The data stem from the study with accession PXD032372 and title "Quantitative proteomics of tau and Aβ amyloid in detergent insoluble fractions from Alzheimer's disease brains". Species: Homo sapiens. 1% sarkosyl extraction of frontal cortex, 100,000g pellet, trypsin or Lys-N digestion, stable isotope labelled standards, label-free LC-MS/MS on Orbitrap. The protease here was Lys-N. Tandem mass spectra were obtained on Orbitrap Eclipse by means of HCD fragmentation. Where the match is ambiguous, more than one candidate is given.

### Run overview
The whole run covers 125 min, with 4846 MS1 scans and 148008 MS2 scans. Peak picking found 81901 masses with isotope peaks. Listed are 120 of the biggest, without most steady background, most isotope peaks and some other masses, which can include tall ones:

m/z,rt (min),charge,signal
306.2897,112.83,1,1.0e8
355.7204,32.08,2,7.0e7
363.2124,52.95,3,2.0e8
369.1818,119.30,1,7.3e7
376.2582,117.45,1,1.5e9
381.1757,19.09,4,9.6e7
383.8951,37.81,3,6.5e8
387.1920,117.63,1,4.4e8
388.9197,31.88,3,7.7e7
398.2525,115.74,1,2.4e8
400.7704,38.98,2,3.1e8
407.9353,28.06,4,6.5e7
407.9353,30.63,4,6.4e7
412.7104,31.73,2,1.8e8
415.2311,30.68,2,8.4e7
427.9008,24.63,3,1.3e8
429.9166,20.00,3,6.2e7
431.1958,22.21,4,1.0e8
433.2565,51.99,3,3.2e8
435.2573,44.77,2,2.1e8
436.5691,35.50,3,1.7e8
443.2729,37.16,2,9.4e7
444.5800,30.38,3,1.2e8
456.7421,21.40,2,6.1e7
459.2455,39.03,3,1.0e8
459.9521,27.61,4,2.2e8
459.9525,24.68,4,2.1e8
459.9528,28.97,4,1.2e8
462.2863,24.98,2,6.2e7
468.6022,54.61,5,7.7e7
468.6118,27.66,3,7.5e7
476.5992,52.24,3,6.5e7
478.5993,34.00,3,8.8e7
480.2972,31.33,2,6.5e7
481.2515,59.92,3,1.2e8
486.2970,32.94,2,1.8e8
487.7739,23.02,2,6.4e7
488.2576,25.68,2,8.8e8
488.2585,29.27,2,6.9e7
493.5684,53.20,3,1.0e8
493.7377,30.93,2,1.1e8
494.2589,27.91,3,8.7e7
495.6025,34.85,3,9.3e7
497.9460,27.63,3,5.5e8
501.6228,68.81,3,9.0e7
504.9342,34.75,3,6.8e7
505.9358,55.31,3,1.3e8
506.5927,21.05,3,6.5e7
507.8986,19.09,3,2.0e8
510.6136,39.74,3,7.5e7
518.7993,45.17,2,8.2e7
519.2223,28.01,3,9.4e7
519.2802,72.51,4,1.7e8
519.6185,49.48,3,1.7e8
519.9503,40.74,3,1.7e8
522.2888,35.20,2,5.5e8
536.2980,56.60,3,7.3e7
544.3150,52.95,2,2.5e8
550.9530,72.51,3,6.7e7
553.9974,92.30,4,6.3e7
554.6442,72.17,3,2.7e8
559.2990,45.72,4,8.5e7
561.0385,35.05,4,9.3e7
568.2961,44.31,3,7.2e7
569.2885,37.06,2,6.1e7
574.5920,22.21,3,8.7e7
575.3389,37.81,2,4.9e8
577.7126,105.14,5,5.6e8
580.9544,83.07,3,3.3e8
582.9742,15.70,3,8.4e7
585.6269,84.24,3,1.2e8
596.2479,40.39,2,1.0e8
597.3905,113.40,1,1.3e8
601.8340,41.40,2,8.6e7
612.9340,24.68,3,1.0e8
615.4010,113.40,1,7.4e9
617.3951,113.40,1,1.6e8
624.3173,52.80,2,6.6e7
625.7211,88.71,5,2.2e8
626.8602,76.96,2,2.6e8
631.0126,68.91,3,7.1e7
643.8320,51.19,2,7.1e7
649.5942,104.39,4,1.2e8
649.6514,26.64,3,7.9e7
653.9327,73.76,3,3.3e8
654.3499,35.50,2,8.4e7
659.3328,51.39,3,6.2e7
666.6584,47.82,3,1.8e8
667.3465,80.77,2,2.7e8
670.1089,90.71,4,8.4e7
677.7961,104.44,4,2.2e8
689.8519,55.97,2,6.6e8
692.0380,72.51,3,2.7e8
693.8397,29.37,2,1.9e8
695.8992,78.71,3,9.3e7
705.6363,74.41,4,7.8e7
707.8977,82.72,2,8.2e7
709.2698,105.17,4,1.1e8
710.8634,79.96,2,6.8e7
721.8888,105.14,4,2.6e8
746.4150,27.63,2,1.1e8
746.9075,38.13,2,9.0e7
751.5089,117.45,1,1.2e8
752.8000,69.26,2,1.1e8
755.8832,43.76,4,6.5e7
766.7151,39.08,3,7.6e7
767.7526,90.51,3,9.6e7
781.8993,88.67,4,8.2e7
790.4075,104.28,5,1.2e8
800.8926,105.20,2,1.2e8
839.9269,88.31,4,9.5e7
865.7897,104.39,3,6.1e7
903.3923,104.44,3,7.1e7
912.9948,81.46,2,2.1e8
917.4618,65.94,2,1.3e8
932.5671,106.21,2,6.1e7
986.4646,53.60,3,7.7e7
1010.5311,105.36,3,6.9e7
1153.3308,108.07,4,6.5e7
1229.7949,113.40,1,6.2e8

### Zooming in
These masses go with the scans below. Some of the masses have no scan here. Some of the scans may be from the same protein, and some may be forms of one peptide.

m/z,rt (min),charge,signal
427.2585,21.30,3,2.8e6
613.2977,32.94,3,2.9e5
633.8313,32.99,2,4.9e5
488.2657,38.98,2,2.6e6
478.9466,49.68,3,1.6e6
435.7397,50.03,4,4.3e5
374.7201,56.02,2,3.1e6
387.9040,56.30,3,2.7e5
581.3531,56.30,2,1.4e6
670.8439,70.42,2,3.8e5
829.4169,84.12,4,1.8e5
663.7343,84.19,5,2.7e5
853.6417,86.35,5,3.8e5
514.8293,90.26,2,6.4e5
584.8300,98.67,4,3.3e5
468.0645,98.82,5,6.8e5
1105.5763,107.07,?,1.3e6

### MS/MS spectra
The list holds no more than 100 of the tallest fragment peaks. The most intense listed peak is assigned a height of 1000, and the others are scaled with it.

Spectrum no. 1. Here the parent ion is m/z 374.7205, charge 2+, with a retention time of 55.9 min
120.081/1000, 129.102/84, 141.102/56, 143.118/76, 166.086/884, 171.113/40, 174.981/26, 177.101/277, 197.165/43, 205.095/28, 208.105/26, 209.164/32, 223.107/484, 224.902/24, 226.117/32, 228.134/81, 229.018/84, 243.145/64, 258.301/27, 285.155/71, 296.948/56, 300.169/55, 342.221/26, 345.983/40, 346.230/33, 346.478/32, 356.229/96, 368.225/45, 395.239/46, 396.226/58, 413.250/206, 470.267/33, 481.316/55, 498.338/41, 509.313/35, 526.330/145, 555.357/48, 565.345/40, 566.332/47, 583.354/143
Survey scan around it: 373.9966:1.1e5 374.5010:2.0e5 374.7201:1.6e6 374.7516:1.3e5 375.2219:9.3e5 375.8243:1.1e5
Fragment matches:
mz,ion
120.081,immonium F
143.118,internal IG-CO
166.086,y(1)
171.113,internal IG
205.095,y(2)-H2O
223.107,y(2)
226.117,b(2)-NH3
228.134,internal NI
243.145,b(2)
285.155,internal NIG
356.229,b(3)
395.239,b(4)-H2O
396.226,b(4)-NH3
413.250,b(4)
498.338,a(5)
526.330,b(5)
555.357,a(6)
565.345,b(6)-H2O
566.332,b(6)-NH3
583.354,b(6)
Ranked matches:
1. KNIGLGF	99%

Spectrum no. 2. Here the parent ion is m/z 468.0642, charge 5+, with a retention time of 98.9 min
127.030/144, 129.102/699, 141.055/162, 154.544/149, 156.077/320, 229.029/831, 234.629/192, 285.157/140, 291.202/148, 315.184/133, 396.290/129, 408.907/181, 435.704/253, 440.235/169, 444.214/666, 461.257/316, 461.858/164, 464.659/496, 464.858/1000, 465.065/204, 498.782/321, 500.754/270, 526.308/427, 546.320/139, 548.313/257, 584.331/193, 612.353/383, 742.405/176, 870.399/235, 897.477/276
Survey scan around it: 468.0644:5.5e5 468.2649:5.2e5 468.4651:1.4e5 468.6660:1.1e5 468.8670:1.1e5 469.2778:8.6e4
Fragment matches:
mz,ion
156.077,y(1)
234.629,b(4)-NH3++
285.157,b(5)-NH3++
435.704,b(8)-NH3++
440.235,y(7)-H2O++
444.214,b(8)++
464.659,parent-NH3^5
464.858,parent-NH3^5 iso1
498.782,y(8)++
500.754,b(9)++
526.308,y(4)
548.313,y(9)++
584.331,y(15)+++
612.353,y(10)++
870.399,b(8)-NH3
897.477,y(7)
Ranked matches:
1. KREATADDLIKVVEELTRIH	90%

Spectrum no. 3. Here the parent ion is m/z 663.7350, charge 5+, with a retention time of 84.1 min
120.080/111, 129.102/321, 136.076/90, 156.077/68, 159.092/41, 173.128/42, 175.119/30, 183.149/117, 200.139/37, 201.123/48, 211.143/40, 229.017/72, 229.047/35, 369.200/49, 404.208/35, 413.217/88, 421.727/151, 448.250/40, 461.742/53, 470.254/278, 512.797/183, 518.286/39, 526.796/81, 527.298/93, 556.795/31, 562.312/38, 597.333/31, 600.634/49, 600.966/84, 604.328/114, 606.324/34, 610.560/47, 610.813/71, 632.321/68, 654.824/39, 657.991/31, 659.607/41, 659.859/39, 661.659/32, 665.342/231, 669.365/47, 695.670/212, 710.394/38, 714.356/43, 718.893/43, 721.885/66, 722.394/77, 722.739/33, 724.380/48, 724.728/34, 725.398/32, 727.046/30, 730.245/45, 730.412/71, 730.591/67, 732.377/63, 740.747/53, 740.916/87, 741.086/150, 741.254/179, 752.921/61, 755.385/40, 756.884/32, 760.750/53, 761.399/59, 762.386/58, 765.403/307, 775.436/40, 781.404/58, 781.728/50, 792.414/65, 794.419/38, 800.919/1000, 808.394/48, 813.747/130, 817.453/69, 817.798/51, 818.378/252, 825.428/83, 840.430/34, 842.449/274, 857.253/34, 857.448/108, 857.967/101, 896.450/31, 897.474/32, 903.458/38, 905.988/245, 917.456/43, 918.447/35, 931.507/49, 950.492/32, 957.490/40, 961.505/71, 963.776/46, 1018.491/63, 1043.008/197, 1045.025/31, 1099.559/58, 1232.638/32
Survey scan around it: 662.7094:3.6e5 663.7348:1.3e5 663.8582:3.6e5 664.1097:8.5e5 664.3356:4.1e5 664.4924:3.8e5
Fragment matches:
mz,ion
120.080,immonium F
201.123,y(2)-H2O
600.634,b(15)+++
600.966,b(15)+++ iso1
632.321,y(5)
695.670,b(18)+++
792.414,b(7)-H2O
818.378,y(7)
897.474,b(8)
917.456,y(8)
1018.491,y(9)
1043.008,b(18)++
1099.559,b(19)++
Ranked matches:
1. KNMSVHLSPC[+57.0215]FRDVQIGDIVTVGEC[+57.0215]RPLS	90%

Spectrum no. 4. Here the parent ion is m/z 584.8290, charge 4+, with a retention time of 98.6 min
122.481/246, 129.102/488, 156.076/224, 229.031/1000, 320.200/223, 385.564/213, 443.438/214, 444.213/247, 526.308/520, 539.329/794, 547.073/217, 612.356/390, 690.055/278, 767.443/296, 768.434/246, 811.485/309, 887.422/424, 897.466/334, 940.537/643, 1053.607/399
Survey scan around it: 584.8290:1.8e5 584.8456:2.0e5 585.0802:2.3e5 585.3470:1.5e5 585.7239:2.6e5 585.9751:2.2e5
The same neutral mass as scan 2, at another charge and at about the same time. Recurring here: scan 2's b(8)++, y(1), y(4) and y(10)++.
Fragment matches:
mz,ion
156.076,y(1)
320.200,y(5)++
444.213,b(8)++
526.308,y(4)
612.356,y(10)++
690.055,b(18)+++
768.434,y(6)
887.422,b(8)
Ranked matches:
1. KREATADDLIKVVEELTRIH	90%

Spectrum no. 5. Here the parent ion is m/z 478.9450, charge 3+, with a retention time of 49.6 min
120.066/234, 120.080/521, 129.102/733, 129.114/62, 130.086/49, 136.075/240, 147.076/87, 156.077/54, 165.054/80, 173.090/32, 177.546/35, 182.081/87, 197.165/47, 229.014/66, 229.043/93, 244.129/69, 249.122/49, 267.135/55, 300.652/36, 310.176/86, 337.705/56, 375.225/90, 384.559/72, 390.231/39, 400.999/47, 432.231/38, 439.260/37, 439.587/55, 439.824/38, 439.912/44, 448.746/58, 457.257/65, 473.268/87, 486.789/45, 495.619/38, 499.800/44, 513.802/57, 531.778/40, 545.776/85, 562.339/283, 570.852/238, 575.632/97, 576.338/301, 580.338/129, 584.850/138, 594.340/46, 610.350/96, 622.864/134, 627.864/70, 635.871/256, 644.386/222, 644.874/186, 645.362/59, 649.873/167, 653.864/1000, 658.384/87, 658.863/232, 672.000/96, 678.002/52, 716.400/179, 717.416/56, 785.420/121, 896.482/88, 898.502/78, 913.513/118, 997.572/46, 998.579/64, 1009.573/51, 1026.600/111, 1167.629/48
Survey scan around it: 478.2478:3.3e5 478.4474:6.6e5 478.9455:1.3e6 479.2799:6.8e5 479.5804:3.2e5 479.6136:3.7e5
Fragment matches:
mz,ion
120.066,y(1)
120.080,immonium F
129.114,immonium R
249.122,y(2)-H2O
267.135,y(2)
310.176,y(5)++
473.268,parent-NH3+++
486.789,b(8)++
576.338,b(10)-NH3++
584.850,b(10)++
610.350,y(10)++
649.873,b(11)-NH3++
653.864,y(11)++
658.384,b(11)++
716.400,y(6)
Ranked matches:
1. KSSRFLPRPVFT	99%

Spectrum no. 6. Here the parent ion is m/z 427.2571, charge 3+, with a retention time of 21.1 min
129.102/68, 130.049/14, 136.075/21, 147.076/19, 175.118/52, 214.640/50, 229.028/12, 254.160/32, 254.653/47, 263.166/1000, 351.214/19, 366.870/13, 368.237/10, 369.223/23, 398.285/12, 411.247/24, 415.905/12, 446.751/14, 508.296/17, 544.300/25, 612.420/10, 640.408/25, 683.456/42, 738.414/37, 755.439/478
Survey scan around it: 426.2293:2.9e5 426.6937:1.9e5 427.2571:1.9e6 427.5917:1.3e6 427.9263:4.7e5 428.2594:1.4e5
Fragment matches:
mz,ion
175.118,y(1)
214.640,y(3)++
254.160,internal PR
254.653,y(4)-NH3++
263.166,y(4)++
351.214,internal PPR
398.285,b(3)
411.247,y(3)-NH3
508.296,y(4)-NH3
612.420,a(5)
640.408,b(5)
738.414,b(6)-NH3
755.439,b(6)
Ranked matches:
1. KIRIEDPPRR	99%

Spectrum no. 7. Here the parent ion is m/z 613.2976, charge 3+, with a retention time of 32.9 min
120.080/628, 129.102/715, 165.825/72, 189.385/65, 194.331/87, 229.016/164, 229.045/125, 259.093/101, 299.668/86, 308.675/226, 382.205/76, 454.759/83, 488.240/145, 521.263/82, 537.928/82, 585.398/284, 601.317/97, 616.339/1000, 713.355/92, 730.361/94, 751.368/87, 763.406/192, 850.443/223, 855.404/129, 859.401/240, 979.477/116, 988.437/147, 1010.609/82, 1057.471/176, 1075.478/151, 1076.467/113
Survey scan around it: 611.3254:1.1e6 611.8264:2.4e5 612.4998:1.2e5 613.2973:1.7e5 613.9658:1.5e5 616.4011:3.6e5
Fragment matches:
mz,ion
120.080,immonium F
129.102,y(1)-H2O
259.093,internal EE
299.668,y(5)-H2O++
308.675,y(5)++
382.205,y(6)++
488.240,b(4)
601.317,b(5)
616.339,y(5)
730.361,b(6)
763.406,y(6)
850.443,y(7)
855.404,y(14)++
859.401,b(7)
979.477,y(8)
988.437,b(8)
1057.471,b(9)-H2O
1075.478,b(9)
Ranked matches:
1. KTEELEEESFPERSK	99%

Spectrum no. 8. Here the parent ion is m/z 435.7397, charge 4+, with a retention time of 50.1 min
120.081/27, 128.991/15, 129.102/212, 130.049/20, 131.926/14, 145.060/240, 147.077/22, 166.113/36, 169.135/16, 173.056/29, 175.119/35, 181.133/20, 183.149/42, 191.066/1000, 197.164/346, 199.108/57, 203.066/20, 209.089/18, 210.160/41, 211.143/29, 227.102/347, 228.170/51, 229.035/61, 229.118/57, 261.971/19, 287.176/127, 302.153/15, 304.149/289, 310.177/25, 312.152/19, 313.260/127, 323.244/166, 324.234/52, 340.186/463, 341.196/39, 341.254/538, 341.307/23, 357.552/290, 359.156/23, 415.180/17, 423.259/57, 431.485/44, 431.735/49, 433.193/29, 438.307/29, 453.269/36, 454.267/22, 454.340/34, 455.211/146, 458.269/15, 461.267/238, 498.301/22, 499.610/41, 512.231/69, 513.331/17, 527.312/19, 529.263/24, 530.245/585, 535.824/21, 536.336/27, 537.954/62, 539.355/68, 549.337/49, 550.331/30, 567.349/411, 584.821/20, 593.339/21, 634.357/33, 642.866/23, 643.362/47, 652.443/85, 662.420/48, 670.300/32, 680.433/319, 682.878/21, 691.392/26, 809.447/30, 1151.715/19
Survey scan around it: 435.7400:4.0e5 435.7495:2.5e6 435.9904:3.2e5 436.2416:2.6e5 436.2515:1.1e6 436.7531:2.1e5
Fragment matches:
mz,ion
166.113,y(2)++
175.119,y(1)
227.102,b(2)-NH3
287.176,y(4)++
357.552,y(8)+++
359.156,b(3)
431.485,parent-NH3++++
431.735,parent-NH3++++ iso1
461.267,y(11)+++
499.610,y(12)+++
527.312,y(8)-NH3++
535.824,y(8)++
537.954,y(13)+++
584.821,y(9)-NH3++
593.339,y(9)++
634.357,y(10)-NH3++
642.866,y(10)++
670.300,b(6)
682.878,y(11)-NH3++
691.392,y(11)++
Ranked matches:
1. KDDPVDLRLDIERR	99%

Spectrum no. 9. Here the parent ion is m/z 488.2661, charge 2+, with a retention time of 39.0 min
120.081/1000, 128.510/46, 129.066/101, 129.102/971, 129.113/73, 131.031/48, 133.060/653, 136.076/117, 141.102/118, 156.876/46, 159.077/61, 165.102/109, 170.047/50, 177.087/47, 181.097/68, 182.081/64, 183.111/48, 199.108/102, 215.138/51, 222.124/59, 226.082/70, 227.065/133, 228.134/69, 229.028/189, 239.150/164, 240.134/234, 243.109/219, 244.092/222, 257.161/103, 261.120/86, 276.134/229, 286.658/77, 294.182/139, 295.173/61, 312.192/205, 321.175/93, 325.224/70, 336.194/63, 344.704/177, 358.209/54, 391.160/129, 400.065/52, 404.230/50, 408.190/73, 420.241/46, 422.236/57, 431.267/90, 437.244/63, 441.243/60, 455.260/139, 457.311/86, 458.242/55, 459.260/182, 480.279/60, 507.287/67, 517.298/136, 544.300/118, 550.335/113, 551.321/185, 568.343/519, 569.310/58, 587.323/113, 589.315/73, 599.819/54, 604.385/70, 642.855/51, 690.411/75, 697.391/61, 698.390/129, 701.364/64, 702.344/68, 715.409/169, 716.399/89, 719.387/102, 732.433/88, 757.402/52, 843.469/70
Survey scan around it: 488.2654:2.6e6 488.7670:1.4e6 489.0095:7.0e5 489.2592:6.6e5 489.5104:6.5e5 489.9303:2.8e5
Fragment matches:
mz,ion
120.081,immonium F
133.060,y(1)
181.097,internal PT-H2O
199.108,internal PT
215.138,internal TI
228.134,b(4)++
239.150,b(2)-H2O
240.134,b(2)-NH3
243.109,y(2)-H2O
244.092,y(2)-NH3
257.161,b(2)
261.120,y(2)
276.134,internal FQ
294.182,internal PTI-H2O
312.192,internal PTI
358.209,b(6)++
391.160,y(3)-NH3
408.190,y(3)
422.236,b(7)++
437.244,b(4)-H2O
455.260,b(4)
459.260,internal PTIF
550.335,b(5)-H2O
551.321,b(5)-NH3
568.343,b(5)
698.390,b(6)-NH3
701.364,y(6)-H2O
702.344,y(6)-NH3
715.409,b(6)
843.469,b(7)
Ranked matches:
1. KQPTIFQN	99%

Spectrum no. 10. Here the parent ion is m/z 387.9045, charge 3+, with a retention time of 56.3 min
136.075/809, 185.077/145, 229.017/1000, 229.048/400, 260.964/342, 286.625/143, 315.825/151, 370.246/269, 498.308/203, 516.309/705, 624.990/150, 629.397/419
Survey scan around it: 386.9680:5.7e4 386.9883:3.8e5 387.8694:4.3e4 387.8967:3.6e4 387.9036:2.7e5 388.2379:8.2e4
Fragment matches:
mz,ion
136.075,immonium Y
370.246,b(3)
498.308,y(4)-H2O
516.309,y(4)
629.397,y(5)
Ranked matches:
1. KQLYLERVL	90%

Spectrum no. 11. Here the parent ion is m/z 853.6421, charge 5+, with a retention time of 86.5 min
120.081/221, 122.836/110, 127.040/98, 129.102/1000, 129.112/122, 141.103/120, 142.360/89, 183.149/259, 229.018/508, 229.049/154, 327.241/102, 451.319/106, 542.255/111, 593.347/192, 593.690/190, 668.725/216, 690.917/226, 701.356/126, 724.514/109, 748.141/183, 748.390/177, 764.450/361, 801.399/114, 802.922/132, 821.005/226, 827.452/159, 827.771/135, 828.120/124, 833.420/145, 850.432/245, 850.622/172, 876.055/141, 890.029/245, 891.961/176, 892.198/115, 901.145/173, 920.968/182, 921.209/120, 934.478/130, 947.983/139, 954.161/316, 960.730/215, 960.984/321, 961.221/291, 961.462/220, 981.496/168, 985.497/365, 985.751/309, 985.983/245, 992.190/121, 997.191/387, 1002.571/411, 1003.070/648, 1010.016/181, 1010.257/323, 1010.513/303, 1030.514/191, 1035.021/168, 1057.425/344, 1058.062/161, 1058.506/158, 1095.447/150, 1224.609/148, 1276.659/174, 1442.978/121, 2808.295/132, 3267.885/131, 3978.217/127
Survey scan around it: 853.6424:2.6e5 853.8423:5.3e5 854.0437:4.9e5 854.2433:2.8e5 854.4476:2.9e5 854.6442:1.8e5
Fragment matches:
mz,ion
120.081,immonium F
129.112,immonium R
327.241,b(3)
593.347,y(16)+++
668.725,y(18)+++
690.917,y(13)++
701.356,b(6)
764.450,y(14)++
821.005,y(15)++
827.452,y(23)+++
954.161,y(26)+++
1002.571,y(18)++
1003.070,y(18)++ iso1
1030.514,b(10)
1276.659,b(12)
Ranked matches:
1. KVVVC[+57.0215]DNGTGFVKC[+57.0215]GYAGSNFPEHIFPALVGRPIIRSTT	90%

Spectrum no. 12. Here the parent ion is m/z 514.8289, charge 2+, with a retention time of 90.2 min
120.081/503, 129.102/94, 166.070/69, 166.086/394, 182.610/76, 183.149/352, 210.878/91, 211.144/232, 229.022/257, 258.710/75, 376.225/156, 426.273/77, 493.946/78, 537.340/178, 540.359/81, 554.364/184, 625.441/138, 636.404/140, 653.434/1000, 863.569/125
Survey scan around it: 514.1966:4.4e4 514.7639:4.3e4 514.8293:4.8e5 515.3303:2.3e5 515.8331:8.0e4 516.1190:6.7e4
Fragment matches:
mz,ion
120.081,immonium F
166.086,y(1)
211.144,b(2)-NH3
376.225,y(3)
426.273,internal VVIN
537.340,b(5)-NH3
554.364,b(5)
625.441,a(6)
636.404,b(6)-NH3
653.434,b(6)
863.569,b(8)
Ranked matches:
1. KVVINVPIF	90%

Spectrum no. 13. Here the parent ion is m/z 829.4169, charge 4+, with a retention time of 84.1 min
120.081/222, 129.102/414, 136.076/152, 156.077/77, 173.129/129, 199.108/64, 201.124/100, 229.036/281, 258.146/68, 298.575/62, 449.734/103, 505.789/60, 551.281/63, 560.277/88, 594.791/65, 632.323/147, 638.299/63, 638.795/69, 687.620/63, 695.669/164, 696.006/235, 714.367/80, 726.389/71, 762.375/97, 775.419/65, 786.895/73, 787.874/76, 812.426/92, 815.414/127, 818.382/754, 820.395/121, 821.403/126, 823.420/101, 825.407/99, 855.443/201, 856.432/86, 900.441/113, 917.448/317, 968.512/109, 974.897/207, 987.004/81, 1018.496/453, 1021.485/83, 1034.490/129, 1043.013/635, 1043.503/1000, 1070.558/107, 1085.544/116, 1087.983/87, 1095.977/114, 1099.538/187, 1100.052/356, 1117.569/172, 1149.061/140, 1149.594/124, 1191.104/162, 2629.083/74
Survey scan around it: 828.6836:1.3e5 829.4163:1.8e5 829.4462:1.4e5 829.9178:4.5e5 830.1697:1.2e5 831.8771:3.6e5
Same neutral mass as scan 3, at another charge and at about the same time. Recurring here: scan 3's b(18)++, b(18)+++, b(19)++, y(5), y(7), y(8) and y(9).
Fragment matches:
mz,ion
120.081,immonium F
201.124,y(2)-H2O
258.146,internal TVG
560.277,b(5)
632.323,y(5)
695.669,b(18)+++
696.006,b(18)+++ iso1
818.382,y(7)
900.441,b(15)++
917.448,y(8)
1018.496,y(9)
1034.490,b(18)-NH3++
1043.013,b(18)++
1070.558,b(28)+++
1099.538,b(19)++
1117.569,y(10)
1149.061,b(20)++
1191.104,b(21)-NH3++
Ranked matches:
1. KNMSVHLSPC[+57.0215]FRDVQIGDIVTVGEC[+57.0215]RPLS	90%

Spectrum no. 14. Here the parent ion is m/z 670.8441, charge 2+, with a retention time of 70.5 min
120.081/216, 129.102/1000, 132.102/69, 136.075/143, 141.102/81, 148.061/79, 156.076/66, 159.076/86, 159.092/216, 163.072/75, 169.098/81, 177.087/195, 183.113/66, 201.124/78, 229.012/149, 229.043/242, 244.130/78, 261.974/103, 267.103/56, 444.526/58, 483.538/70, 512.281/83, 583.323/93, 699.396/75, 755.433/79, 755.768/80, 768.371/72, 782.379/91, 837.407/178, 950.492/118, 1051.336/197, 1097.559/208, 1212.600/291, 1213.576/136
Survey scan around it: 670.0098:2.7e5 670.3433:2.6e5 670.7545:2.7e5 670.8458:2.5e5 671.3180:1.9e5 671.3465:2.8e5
Fragment matches:
mz,ion
120.081,immonium F
148.061,y(1)
244.130,b(2)
837.407,y(7)
950.492,y(8)
1097.559,y(9)
1212.600,y(10)
Ranked matches:
1. KDFISRFEGLE	99%

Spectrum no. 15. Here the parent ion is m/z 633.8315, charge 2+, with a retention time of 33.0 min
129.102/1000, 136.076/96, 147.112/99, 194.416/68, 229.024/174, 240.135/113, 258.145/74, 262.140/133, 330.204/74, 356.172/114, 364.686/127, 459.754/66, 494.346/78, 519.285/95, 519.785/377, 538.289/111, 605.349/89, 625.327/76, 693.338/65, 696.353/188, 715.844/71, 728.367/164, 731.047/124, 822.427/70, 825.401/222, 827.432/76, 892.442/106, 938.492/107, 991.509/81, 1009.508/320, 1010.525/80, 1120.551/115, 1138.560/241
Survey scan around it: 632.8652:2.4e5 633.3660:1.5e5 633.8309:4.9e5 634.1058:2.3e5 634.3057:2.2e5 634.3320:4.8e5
Fragment matches:
mz,ion
129.102,y(1)-H2O
136.076,immonium Y
147.112,y(1)
240.135,b(2)-H2O
258.145,b(2)
262.140,y(2)
538.289,y(4)
625.327,parent-NH3++
696.353,y(6)
825.401,y(7)
892.442,b(8)
938.492,y(8)
991.509,y(9)-H2O
1009.508,y(9)
1120.551,b(10)
1138.560,y(10)
Ranked matches:
1. KEAIEGTYIDK	99%

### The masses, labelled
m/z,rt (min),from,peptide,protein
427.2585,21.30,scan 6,KIRIEDPPRR,ACTR2
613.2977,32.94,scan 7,KTEELEEESFPERSK,THRAP3
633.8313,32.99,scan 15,KEAIEGTYIDK,RPS11
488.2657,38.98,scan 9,KQPTIFQN,RPS11
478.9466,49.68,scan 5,KSSRFLPRPVFT,GSTM2
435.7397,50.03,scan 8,KDDPVDLRLDIERR,THRAP3
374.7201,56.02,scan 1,KNIGLGF,RPS11
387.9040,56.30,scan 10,KQLYLERVL,ACTR2
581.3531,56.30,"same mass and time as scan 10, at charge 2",KQLYLERVL,ACTR2
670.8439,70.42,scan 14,KDFISRFEGLE,GSTM2 (or a close relative)
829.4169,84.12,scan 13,KNMSVHLSPC[+57.0215]FRDVQIGDIVTVGEC[+57.0215]RPLS,RPS11
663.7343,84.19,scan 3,KNMSVHLSPC[+57.0215]FRDVQIGDIVTVGEC[+57.0215]RPLS,RPS11
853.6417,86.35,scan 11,KVVVC[+57.0215]DNGTGFVKC[+57.0215]GYAGSNFPEHIFPALVGRPIIRSTT,ACTR2
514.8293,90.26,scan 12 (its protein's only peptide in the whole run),KVVINVPIF,GCLC (rests on one peptide)
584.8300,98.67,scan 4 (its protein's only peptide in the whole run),KREATADDLIKVVEELTRIH,DDB1 (rests on one peptide)
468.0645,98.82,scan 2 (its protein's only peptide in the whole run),KREATADDLIKVVEELTRIH,DDB1 (rests on one peptide)
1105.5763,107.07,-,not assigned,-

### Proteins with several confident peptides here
- Scans 1, 3, 9, 13 and 15: 4 peptides of Small ribosomal subunit protein uS17 (RPS11, P62280). These scans cover residues 12-19, 38-44, 48-58 and 107-135 of its 158 residues.
- Scans 5 and 14: 2 peptides of Glutathione S-transferase Mu 2 (GSTM2, P28161). These scans cover residues 182-192 and 199-210 of its 218 residues. 1 of the peptides could also come from a close relative.
- Scans 6, 10 and 11: 3 peptides of Actin-related protein 2 (ACTR2, P61160). These scans cover residues 7-45, 322-330 and 341-350 of its 394 residues.
- Scans 7 and 8: 2 peptides of Thyroid hormone receptor-associated protein 3 (THRAP3, Q9Y2W1). These scans cover residues 486-500 and 711-724 of its 955 residues.